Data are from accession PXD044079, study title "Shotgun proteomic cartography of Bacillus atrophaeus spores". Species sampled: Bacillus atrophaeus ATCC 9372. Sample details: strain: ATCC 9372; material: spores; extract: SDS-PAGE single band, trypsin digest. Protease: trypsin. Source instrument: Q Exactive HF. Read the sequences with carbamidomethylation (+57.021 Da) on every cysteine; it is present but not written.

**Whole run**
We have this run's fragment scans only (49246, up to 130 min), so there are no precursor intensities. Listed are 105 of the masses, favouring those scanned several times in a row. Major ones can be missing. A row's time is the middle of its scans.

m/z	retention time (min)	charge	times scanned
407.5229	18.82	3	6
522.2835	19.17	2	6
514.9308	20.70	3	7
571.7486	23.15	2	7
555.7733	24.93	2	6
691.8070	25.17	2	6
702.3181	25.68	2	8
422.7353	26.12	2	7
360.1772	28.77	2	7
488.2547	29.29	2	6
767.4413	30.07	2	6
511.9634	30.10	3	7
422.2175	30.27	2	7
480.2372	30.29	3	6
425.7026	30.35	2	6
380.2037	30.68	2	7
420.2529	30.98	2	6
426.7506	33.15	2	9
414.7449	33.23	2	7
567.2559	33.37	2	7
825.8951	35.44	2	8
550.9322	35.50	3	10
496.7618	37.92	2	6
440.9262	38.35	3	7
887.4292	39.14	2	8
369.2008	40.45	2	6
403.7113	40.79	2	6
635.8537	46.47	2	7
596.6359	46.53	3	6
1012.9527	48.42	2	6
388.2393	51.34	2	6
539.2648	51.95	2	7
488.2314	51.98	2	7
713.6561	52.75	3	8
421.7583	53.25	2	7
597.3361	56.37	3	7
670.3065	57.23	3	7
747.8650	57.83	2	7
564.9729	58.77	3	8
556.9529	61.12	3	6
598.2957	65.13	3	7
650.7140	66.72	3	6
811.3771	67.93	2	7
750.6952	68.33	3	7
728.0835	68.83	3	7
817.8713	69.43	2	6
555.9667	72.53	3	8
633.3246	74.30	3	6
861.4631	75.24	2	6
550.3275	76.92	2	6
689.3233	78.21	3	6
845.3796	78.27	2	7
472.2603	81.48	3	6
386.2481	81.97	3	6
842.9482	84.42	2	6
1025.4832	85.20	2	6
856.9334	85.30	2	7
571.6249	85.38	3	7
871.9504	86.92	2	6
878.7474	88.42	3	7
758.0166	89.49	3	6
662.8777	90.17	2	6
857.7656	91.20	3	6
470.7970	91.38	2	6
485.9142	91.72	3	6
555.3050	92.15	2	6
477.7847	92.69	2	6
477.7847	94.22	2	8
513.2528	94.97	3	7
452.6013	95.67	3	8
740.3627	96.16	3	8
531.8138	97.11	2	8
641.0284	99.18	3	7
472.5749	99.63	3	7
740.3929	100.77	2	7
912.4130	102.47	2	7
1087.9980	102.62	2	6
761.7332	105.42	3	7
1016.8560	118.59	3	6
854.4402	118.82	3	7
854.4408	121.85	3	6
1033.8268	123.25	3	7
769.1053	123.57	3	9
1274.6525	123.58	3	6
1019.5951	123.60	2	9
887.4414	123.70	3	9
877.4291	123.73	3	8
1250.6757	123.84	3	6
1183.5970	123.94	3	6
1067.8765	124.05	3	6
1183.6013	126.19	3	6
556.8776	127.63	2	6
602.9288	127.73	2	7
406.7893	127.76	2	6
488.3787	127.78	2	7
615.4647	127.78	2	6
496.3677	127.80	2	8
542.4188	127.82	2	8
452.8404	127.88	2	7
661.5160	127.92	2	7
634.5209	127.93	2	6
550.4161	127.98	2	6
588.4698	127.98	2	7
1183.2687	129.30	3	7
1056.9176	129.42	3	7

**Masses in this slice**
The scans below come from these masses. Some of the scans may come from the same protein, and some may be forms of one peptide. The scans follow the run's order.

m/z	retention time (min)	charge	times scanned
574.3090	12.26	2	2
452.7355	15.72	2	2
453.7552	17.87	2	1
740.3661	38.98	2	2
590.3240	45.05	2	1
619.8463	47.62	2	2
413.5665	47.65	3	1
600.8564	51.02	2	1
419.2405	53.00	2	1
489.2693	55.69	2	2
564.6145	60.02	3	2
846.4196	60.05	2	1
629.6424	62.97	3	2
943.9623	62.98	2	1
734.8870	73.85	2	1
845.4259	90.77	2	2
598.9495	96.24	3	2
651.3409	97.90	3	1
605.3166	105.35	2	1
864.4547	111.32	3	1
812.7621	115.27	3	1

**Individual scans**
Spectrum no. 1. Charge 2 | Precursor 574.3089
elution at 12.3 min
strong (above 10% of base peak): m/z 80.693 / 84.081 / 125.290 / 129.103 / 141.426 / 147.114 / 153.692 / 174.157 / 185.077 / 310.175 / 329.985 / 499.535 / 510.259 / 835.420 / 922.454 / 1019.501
Peak identities:
84.081 → Imm-K-NH3
129.103 → y1-H2O+
1019.501 → y9+
510.259 → y9++
922.454 → y8+
835.420 → y7+
310.175 → y2+
147.114 → y1+
Peptide candidates:
1. KPSVTSHTYK	99%

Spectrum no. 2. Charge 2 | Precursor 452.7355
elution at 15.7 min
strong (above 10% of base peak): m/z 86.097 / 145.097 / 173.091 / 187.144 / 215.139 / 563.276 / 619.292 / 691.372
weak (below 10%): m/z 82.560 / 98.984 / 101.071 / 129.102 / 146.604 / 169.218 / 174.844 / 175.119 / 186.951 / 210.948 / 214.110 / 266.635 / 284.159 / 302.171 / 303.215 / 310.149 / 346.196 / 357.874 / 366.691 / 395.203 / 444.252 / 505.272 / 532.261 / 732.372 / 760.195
Peak identities:
86.097 → Imm-L/I
619.292 → y5+
173.091 → b2+
145.097 → a2+
532.261 → y4+
266.635 → y4++
395.203 → y3+
175.119 → y1+
310.149 → y5++
732.372 → y6+
366.691 → y6++
Peptide candidates:
1. TAISHGYR	99%

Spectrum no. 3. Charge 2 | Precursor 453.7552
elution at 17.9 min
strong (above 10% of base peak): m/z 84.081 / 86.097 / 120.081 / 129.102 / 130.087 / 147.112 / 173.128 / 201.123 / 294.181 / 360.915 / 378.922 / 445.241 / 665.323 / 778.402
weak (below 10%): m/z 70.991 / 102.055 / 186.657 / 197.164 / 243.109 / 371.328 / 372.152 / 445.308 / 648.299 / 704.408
Peak identities:
84.081 → Imm-K-NH3
129.102 → y1-H2O+
147.112 → y1+
665.323 → y5+
294.181 → y2+
445.241 → prec-NH3++
120.081 → Imm-F
130.087 → y1-NH3+
778.402 → y6+
86.097 → Imm-L/I
372.152 → int(NQE)
648.299 → y5-NH3+
102.055 → Imm-E
Peptide candidates:
1. KINQEFK	99%

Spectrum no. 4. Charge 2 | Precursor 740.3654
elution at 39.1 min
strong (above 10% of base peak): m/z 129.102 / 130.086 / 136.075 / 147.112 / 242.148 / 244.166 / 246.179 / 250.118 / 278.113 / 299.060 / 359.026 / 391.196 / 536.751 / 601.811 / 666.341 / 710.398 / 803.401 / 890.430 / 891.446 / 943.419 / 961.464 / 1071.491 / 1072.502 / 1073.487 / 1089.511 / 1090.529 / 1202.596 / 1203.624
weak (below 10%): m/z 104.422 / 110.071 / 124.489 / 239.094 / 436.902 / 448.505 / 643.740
Peak identities:
250.118 → a2+
278.113 → b2+
391.196 → b3+
961.464 → y8+
136.075 → Imm-Y
1089.511 → y9+
1072.502 → y9-NH3+
890.430 → y7+
1202.596 → y10+
1071.491 → b9+
601.811 → y10++
803.401 → y6+
130.086 → y1-NH3+
536.751 → y9-NH3++
147.112 → y1+
666.341 → y5+
129.102 → y1-H2O+
242.148 → int(IQ)
246.179 → y2+
110.071 → Imm-H
Peptide candidates:
1. NYIQASHQEYVK	99%

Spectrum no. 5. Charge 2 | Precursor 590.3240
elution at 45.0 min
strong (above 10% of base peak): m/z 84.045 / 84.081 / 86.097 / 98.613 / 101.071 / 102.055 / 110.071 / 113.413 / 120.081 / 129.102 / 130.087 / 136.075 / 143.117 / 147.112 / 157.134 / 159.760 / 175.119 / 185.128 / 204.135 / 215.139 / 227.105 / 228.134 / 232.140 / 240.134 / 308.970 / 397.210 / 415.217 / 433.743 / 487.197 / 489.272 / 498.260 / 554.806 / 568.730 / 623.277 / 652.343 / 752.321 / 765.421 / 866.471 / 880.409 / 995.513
Peak identities:
157.134 → a2+
86.097 → Imm-L/I
652.343 → y5+
185.128 → b2+
84.081 → Imm-K-NH3
866.471 → y7+
765.421 → y6+
995.513 → y8+
175.119 → y1+
498.260 → y8++
489.272 → y4+
433.743 → y7++
232.140 → y2+
84.045 → Imm-E-H2O
554.806 → y9++
102.055 → Imm-E
397.210 → b4-H2O+
215.139 → int(TL)
415.217 → b4+
136.075 → Imm-Y
Peptide candidates:
1. ALETLYKEGR	99%

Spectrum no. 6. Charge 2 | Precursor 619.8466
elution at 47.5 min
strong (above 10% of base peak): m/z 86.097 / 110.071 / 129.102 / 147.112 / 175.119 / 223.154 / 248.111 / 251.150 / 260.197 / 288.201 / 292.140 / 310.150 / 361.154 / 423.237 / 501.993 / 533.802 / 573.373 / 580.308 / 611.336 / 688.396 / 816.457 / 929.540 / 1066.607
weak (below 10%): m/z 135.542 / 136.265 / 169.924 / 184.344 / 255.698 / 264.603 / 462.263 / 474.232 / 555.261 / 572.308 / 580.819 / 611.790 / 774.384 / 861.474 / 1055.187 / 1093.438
Peak identities:
816.457 → y7+
533.802 → y9++
929.540 → y8+
310.150 → b3+
110.071 → Imm-H
688.396 → y6+
573.373 → y5+
251.150 → int(HL)
223.154 → int(HL-CO)
175.119 → y1+
292.140 → b3-H2O+
423.237 → b4+
611.336 → prec-NH3++
1066.607 → y9+
86.097 → Imm-L/I
288.201 → y2+
Peptide candidates:
1. ATHLQDTAILR	99%

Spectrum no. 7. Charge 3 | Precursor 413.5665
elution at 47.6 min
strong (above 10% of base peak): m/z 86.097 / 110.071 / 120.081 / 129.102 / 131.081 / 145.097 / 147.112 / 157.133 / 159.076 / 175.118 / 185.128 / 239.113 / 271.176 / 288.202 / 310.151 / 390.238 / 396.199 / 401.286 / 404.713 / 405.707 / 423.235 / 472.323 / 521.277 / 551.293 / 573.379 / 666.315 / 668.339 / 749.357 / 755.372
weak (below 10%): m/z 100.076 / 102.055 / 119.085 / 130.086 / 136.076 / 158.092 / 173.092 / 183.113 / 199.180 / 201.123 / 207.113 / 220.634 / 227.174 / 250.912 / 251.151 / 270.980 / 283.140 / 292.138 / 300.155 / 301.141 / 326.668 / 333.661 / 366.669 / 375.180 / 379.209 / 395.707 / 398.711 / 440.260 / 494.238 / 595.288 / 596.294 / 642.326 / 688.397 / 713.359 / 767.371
The same neutral mass as scan 6, at another charge and at about the same time. Shared peaks include that scan's b3+, b4+, y1+, y2+ and y6+.
Peak identities:
401.286 → y3+
86.097 → Imm-L/I
472.323 → y4+
288.202 → y2+
175.118 → y1+
310.151 → b3+
110.071 → Imm-H
271.176 → y2-NH3+
157.133 → int(AI-CO)
423.235 → b4+
666.315 → b6+
145.097 → a2+
749.357 → b7-H2O+
239.113 → int(TH)
551.293 → b5+
185.128 → int(AI)
494.238 → int(HLQD)
251.151 → int(HL)
333.661 → b6++
688.397 → y6+
292.138 → b3-H2O+
199.180 → int(IL-CO)
375.180 → b7-H2O++
173.092 → b2+
158.092 → y1-NH3+
379.209 → int(HLQ)
767.371 → b7+
227.174 → int(IL)
Peptide candidates:
1. ATHLQDTAILR	99%

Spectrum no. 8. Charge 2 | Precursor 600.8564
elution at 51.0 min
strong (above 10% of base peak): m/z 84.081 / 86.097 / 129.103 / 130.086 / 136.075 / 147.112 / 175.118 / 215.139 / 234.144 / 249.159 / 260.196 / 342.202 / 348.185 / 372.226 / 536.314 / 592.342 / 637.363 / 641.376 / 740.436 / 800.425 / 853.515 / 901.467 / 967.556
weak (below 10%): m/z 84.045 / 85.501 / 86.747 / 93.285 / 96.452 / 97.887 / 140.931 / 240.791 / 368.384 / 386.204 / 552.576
Peak identities:
86.097 → Imm-L/I
129.103 → y1-H2O+
84.081 → Imm-K-NH3
147.112 → y1+
853.515 → b8+
130.086 → y1-NH3+
740.436 → b7+
234.144 → y2+
592.342 → prec-NH3++
641.376 → b6+
967.556 → b9+
348.185 → y3+
386.204 → int(TLNG)
Peptide candidates:
1. RVTLNGVLNSK	99%

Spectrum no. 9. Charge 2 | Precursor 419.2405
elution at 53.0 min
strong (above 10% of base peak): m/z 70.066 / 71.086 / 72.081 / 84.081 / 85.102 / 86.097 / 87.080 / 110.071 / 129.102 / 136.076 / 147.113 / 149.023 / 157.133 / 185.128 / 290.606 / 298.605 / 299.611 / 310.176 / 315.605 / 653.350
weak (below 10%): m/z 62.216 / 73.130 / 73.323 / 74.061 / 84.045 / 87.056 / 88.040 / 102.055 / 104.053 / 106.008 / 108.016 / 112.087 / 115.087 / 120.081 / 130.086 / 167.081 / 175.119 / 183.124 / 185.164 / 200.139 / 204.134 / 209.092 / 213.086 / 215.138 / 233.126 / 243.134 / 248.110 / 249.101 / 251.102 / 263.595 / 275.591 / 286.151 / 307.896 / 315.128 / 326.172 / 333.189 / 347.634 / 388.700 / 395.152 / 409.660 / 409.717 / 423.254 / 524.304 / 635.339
Relative to scan 5, the neutral mass is about 342.17 Da lighter. The peaks in common include that scan's b2+. Shifted by that mass: scan 5's y5+ to 310.176 (y2+ here), y6+ to 423.254 (y3+ here), y7+ to 524.304 (y4+ here), y8+ to 653.350 (y5+ here).
Peak identities:
86.097 → Imm-L/I
157.133 → a2+
129.102 → y1-H2O+
84.081 → Imm-K-NH3
147.113 → y1+
310.176 → y2+
185.128 → b2+
653.350 → y5+
136.076 → Imm-Y
130.086 → y1-NH3+
84.045 → Imm-E-H2O
524.304 → y4+
635.339 → y5-H2O+
74.061 → Imm-T
423.254 → y3+
102.055 → Imm-E
Peptide candidates:
1. ALETLYK	99%

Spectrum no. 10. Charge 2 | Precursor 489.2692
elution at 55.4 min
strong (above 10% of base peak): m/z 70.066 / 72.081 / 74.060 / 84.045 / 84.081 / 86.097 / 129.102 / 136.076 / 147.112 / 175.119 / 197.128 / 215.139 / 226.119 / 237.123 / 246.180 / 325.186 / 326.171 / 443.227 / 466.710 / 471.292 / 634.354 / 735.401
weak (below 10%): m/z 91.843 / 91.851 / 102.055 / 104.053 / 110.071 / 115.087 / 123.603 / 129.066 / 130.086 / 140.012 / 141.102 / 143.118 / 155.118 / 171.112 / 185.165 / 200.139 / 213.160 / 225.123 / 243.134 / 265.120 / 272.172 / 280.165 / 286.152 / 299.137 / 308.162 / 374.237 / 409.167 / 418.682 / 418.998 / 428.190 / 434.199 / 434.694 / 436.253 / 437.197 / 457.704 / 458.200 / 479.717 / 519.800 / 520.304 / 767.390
Peak identities:
471.292 → y4+
136.076 → Imm-Y
86.097 → Imm-L/I
215.139 → a2+
226.119 → int(PQ)
237.123 → int(TY-CO)
72.081 → Imm-V
74.060 → Imm-T
325.186 → int(PQV)
634.354 → y5+
735.401 → y6+
70.066 → Imm-P
129.102 → y1-H2O+
326.171 → b3-H2O+
147.112 → y1+
246.180 → y2+
84.081 → Imm-K-NH3
84.045 → Imm-E-H2O
225.123 → b2-H2O+
102.055 → a1+
243.134 → b2+
130.086 → y1-NH3+
265.120 → int(TY)
374.237 → y3+
Peptide candidates:
1. ELTYPQVK	99%

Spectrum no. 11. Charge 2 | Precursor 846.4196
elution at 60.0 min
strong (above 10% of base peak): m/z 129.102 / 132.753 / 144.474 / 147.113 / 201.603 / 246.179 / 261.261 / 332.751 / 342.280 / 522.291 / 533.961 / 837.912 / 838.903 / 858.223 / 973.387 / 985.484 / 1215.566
Peak identities:
837.912 → prec-NH3++
129.102 → y1-H2O+
246.179 → y2+
1215.566 → y10+
147.113 → y1+
985.484 → y8+
522.291 → y4+
Peptide candidates:
1. QGYKTEYQTAFEVK	90%

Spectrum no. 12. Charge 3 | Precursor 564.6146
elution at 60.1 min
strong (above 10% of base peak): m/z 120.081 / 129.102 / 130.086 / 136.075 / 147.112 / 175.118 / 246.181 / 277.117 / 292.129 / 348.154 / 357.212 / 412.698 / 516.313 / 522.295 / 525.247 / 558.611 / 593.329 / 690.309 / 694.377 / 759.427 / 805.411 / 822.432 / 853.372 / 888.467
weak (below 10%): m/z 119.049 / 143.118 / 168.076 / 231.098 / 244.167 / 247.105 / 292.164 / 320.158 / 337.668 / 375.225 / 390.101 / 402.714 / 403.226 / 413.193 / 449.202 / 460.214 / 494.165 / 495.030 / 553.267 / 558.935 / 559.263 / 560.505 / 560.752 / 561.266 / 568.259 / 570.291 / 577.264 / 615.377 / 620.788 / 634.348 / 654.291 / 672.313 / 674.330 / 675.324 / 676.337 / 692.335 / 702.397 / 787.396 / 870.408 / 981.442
The same neutral mass as scan 11, in a different charge state and at about the same time. Recurring here: scan 11's y1+, y2+ and y4+.
Peak identities:
136.075 → Imm-Y
694.377 → y6+
129.102 → y1-H2O+
246.181 → y2+
690.309 → b6-NH3+
120.081 → Imm-F
147.112 → y1+
593.329 → y5+
805.411 → y7-NH3+
522.295 → y4+
277.117 → int(FE)
130.086 → y1-NH3+
853.372 → b7-NH3+
348.154 → int(AFE)
822.432 → y7+
558.611 → prec-H2O+++
357.212 → y3-H2O+
292.129 → int(YQ)
292.164 → int(YK)
870.408 → b7+
449.202 → int(TAFE)
577.264 → b10-NH3++
558.935 → prec-NH3+++
460.214 → b4-NH3+
561.266 → b5-NH3+
981.442 → b8-NH3+
402.714 → y7-H2O++
168.076 → b2-H2O+
320.158 → int(TAF)
231.098 → int(TE)
375.225 → y3+
Peptide candidates:
1. QGYKTEYQTAFEVK	99%

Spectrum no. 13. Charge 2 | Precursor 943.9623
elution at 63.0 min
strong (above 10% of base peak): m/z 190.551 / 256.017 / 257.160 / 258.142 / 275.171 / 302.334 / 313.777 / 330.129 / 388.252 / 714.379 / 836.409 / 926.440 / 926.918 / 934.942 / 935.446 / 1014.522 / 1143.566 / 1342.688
Peak identities:
935.446 → prec-NH3++
1143.566 → y9+
258.142 → y2-NH3+
388.252 → y3+
275.171 → y2+
934.942 → prec-H2O++
1342.688 → y11+
836.409 → y14++
714.379 → y5+
330.129 → int(AEE)
1014.522 → y8+
257.160 → y2-H2O+
Peptide candidates:
1. QSAEEAKETAQYYLQK	90%

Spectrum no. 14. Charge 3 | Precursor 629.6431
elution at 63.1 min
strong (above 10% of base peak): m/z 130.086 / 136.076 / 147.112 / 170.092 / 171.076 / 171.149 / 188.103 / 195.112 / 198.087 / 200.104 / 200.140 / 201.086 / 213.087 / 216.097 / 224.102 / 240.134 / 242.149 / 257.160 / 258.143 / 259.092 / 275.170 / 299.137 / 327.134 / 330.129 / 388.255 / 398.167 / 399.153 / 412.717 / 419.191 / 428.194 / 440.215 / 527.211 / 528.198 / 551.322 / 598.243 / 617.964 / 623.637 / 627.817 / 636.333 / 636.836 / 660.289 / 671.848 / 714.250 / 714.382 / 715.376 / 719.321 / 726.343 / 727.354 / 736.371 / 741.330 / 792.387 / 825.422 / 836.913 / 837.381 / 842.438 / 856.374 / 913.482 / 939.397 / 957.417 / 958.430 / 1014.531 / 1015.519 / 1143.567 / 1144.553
The same neutral mass as scan 13, at another charge and at about the same time. Shared peaks include that scan's y2+, y3+, y5+, y8+ and y9+.
Peak identities:
714.382 → y5+
136.076 → Imm-Y
623.637 → prec-H2O+++
388.255 → y3+
1143.567 → y9+
1014.531 → y8+
551.322 → y4+
842.438 → y6+
825.422 → y6-NH3+
913.482 → y7+
258.143 → y2-NH3+
201.086 → int(AE)
147.112 → y1+
527.211 → b5-H2O+
275.170 → y2+
598.243 → b6-H2O+
130.086 → y1-NH3+
198.087 → b2-H2O+
257.160 → y2-H2O+
440.215 → int(YYL)
528.198 → b5-NH3+
671.848 → y11++
736.371 → y12++
330.129 → int(AEE)
428.194 → b8-H2O++
399.153 → b4-NH3+
188.103 → a2+
792.387 → y13-NH3++
856.374 → b8-NH3+
242.149 → int(LQ)
726.343 → b7-H2O+
216.097 → b2+
398.167 → b4-H2O+
200.104 → int(AQ)
200.140 → int(AK)
957.417 → b9-NH3+
636.836 → y10++ iso1
299.137 → int(YY-CO)
627.817 → y10-NH3++
636.333 → y10++
259.092 → int(EE)
741.330 → b13-H2O++
660.289 → b12-NH3++
327.134 → int(YY)
Peptide candidates:
1. QSAEEAKETAQYYLQK	99%

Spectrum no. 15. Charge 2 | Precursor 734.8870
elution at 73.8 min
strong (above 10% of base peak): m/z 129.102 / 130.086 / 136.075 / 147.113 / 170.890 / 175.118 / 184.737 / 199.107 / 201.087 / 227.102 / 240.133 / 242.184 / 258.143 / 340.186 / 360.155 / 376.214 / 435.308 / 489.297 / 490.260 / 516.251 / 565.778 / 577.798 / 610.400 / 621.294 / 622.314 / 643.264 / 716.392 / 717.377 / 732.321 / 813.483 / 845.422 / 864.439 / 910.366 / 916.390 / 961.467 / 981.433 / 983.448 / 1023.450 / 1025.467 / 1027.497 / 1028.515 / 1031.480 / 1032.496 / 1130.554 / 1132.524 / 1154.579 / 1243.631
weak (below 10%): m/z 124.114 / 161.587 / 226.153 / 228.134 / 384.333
Peak identities: no assignments
Peptide candidates: none found

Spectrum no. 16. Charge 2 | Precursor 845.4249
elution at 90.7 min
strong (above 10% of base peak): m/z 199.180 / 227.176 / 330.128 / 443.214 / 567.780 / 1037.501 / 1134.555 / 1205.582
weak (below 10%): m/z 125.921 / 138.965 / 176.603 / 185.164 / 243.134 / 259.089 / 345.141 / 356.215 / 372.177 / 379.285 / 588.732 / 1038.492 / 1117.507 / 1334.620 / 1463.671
Peak identities:
1134.555 → y10+
567.780 → y10++
1037.501 → y9+
443.214 → int(LEEA)
1205.582 → y11+
330.128 → int(EEA)
199.180 → a2+
227.176 → b2+
243.134 → int(LE)
1463.671 → y13+
1334.620 → y12+
372.177 → int(LEE)
1117.507 → y10-NH3+
259.089 → int(EE)
356.215 → b3+
Peptide candidates:
1. ILEEAPPAEFYASPR	90%

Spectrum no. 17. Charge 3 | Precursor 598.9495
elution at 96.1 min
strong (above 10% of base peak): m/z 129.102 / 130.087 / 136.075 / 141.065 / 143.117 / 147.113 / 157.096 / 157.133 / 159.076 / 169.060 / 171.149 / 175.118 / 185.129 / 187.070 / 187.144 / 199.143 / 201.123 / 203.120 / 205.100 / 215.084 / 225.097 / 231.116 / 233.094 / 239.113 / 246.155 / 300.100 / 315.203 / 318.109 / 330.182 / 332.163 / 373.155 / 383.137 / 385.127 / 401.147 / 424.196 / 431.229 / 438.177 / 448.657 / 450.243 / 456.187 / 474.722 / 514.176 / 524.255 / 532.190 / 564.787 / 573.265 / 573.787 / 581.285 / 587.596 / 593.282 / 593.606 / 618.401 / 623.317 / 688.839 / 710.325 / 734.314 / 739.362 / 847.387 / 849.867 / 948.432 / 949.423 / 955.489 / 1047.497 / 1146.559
Peak identities:
948.432 → y8+
847.387 → y7+
710.325 → y6+
474.722 → y8++
573.787 → y10++
401.147 → b4-H2O+
581.285 → y5+
424.196 → y7++
1047.497 → y9+
524.255 → y9++
171.149 → int(VV-CO)
233.094 → int(MT)
199.143 → int(VV)
688.839 → y12++
623.317 → y11++
300.100 → b3-H2O+
187.070 → b2+
175.118 → y1+
231.116 → int(MV)
1146.559 → y10+
205.100 → int(MT-CO)
450.243 → y4+
169.060 → b2-H2O+
532.190 → b5-H2O+
203.120 → int(MV-CO)
739.362 → y13++
332.163 → int(TMV)
215.084 → int(MT-H2O)
201.123 → int(VT)
330.182 → int(MVV)
246.155 → y2+
431.229 → int(TMVV)
239.113 → int(TH)
564.787 → y10-H2O++
159.076 → a2+
318.109 → b3+
Peptide candidates:
1. EGMTMVVVTHEMGFAR	99%

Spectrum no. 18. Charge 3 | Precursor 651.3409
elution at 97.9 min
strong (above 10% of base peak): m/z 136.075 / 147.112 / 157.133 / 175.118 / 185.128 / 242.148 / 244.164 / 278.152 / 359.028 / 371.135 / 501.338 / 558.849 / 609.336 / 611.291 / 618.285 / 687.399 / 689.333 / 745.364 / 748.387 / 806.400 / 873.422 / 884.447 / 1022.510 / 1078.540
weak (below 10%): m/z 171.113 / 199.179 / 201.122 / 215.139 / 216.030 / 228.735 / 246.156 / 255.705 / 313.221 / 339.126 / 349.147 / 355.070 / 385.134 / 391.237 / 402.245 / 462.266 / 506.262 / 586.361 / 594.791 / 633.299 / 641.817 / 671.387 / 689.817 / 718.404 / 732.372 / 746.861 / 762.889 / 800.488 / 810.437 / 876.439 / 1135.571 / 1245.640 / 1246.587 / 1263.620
Peak identities:
157.133 → a2+
884.447 → y15++
806.400 → y13++
185.128 → b2+
1022.510 → y8+
242.148 → b3+
147.112 → y1+
278.152 → y2+
618.285 → y5-NH3+
748.387 → y6+
506.262 → y4+
762.889 → y12++
349.147 → int(SNF)
391.237 → y3+
1245.640 → y10-H2O+
171.113 → int(IG)
Peptide candidates:
1. AIGVSNFQIHHLEDLMK	99%
Probably co-isolated: M[Oxidation]FIHTVQPGDSLFSISR, charge 3, m/z 651.00; its peaks: y1+ 175.118, y4+ 462.266, y5+ 609.336, b6+ 745.364, b7+ 873.422

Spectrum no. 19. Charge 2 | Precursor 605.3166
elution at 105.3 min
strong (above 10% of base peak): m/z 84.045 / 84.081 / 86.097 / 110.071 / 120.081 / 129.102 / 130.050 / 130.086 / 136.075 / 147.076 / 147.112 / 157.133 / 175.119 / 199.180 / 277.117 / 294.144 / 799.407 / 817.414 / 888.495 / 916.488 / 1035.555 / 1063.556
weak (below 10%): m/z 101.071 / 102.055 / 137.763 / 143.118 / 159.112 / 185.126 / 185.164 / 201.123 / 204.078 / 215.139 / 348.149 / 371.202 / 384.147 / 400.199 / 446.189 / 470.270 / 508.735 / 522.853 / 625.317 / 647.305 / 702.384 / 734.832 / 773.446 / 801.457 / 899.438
Peak identities:
147.076 → y1+
120.081 → Imm-F
294.144 → y2+
916.488 → b8+
888.495 → a8+
130.050 → y1-NH3+
1035.555 → a9+
817.414 → b7+
1063.556 → b9+
136.075 → Imm-Y
799.407 → b7-H2O+
84.045 → Imm-Q-NH3
277.117 → y2-NH3+
101.071 → Imm-Q
470.270 → b4+
371.202 → b3+
Peptide candidates:
1. DVRVPYSVFQ	99%

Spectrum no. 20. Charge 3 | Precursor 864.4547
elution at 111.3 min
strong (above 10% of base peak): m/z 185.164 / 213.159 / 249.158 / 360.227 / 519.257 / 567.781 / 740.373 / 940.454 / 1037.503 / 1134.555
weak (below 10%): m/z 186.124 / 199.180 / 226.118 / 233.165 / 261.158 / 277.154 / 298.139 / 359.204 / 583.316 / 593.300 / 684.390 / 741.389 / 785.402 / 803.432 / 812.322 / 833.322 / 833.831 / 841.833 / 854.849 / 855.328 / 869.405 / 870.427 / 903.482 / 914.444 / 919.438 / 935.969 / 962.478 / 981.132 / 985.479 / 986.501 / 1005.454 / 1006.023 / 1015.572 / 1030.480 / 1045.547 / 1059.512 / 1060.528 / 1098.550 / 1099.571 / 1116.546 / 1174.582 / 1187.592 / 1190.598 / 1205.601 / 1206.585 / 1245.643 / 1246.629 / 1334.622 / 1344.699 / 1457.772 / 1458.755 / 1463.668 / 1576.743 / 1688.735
Against scan 16, the neutral mass is about 901.51 Da heavier. Shared peaks include that scan's y9+, y10+, y10++, y11+, y12+ and y13+.
Peak identities:
567.781 → y10++
1134.555 → y10+
1037.503 → y9+
185.164 → a2+
213.159 → b2+
519.257 → y9++
360.227 → b3+
740.373 → y6+
940.454 → y8+
869.405 → y7+
1205.601 → y11+
233.165 → int(FI-CO)
1457.772 → b13+
593.300 → y5+
1015.572 → b9+
1334.622 → y12+
359.204 → y3+
1576.743 → y14+
1116.546 → y20++
261.158 → int(FI)
1463.668 → y13+
1187.592 → y11-H2O+
186.124 → int(GK)
298.139 → int(EAP)
Peptide candidates:
1. IVFIDEGKILEEAPPAEFYASPR	99%

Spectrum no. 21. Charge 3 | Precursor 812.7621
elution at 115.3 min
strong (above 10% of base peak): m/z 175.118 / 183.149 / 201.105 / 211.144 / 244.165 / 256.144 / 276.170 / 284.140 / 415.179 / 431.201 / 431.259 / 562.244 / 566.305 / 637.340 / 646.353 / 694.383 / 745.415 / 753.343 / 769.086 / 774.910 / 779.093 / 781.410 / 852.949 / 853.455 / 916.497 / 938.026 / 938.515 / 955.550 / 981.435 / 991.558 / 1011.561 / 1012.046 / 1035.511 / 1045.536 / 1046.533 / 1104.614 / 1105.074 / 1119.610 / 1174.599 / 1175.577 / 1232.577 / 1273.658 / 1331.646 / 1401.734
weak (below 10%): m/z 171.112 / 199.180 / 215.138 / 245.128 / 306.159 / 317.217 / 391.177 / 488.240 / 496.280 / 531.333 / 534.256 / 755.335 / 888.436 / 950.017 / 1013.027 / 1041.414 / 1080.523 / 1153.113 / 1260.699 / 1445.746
Peak identities:
415.179 → b3+
1011.561 → y19++
1174.599 → y11+
1273.658 → y12+
938.026 → y18++
916.497 → y9+
853.455 → y16++ iso1
852.949 → y16++
1046.533 → y10+ iso1
1045.536 → y10+
431.259 → y4+
637.340 → y12++
562.244 → b4+
1035.511 → b9+
201.105 → a2+
1401.734 → y13+
774.910 → y14++
888.436 → b8+
1153.113 → y21++
317.217 → y3+
391.177 → int(WFG)
Peptide candidates:
1. MPWFGIGVFKVEEGSELVNAVK	99%

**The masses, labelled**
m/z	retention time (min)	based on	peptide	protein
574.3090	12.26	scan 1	KPSVTSHTYK	DUF3298/DUF4163 domain-containing protein (A0ABM5M2H0)
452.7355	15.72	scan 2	TAISHGYR	2,5-diketo-D-gluconic acid reductase (A0ABM5LZU6)
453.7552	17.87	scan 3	KINQEFK	DUF3298/DUF4163 domain-containing protein (A0ABM5M2H0)
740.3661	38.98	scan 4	NYIQASHQEYVK	DUF3298/DUF4163 domain-containing protein (A0ABM5M2H0)
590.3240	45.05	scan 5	ALETLYKEGR	2,5-diketo-D-gluconic acid reductase (A0ABM5LZU6)
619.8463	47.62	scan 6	ATHLQDTAILR	2,5-diketo-D-gluconic acid reductase (A0ABM5LZU6)
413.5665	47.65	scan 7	ATHLQDTAILR	2,5-diketo-D-gluconic acid reductase (A0ABM5LZU6)
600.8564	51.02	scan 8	RVTLNGVLNSK	DUF3298/DUF4163 domain-containing protein (A0ABM5M2H0)
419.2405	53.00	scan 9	ALETLYK	2,5-diketo-D-gluconic acid reductase (A0ABM5LZU6)
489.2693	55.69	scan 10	ELTYPQVK	DUF3298/DUF4163 domain-containing protein (A0ABM5M2H0)
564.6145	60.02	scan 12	QGYKTEYQTAFEVK	DUF3298/DUF4163 domain-containing protein (A0ABM5M2H0)
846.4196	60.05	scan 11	QGYKTEYQTAFEVK	DUF3298/DUF4163 domain-containing protein (A0ABM5M2H0)
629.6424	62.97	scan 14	QSAEEAKETAQYYLQK	Glutamine ABC transporter (ATP-binding protein) (A0ABM5LZR0)
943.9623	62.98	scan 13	QSAEEAKETAQYYLQK	Glutamine ABC transporter (ATP-binding protein) (A0ABM5LZR0)
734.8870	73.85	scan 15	unknown	-
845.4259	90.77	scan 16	ILEEAPPAEFYASPR	Glutamine ABC transporter (ATP-binding protein) (A0ABM5LZR0)
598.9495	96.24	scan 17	EGMTMVVVTHEMGFAR	Glutamine ABC transporter (ATP-binding protein) (A0ABM5LZR0)
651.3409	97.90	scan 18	AIGVSNFQIHHLEDLMK	2,5-diketo-D-gluconic acid reductase (A0ABM5LZU6)
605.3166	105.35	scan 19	DVRVPYSVFQ	DUF3298/DUF4163 domain-containing protein (A0ABM5M2H0)
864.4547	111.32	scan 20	IVFIDEGKILEEAPPAEFYASPR	Glutamine ABC transporter (ATP-binding protein) (A0ABM5LZR0)
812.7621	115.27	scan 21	MPWFGIGVFKVEEGSELVNAVK	2,5-diketo-D-gluconic acid reductase (A0ABM5LZU6)

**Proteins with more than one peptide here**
- Scans 1, 3, 4, 8, 10, 11, 12 and 19: 7 peptides of DUF3298/DUF4163 domain-containing protein (BATR1942_17535, A0ABM5M2H0). These scans cover residues 36-45, 49-56, 66-84, 92-105, 143-153 and 216-225 of its 225 residues.
- Scans 2, 5, 6, 7, 9, 18 and 21: 6 peptides of 2,5-diketo-D-gluconic acid reductase (BATR1942_12310, A0ABM5LZU6). These scans cover residues 2-12, 17-46, 129-138 and 141-157 of its 280 residues.
- Scans 13, 14, 16, 17 and 20: 4 peptides of Glutamine ABC transporter (ATP-binding protein) (BATR1942_11430, A0ABM5LZR0). These scans cover residues 108-123, 185-200 and 206-228 of its 242 residues.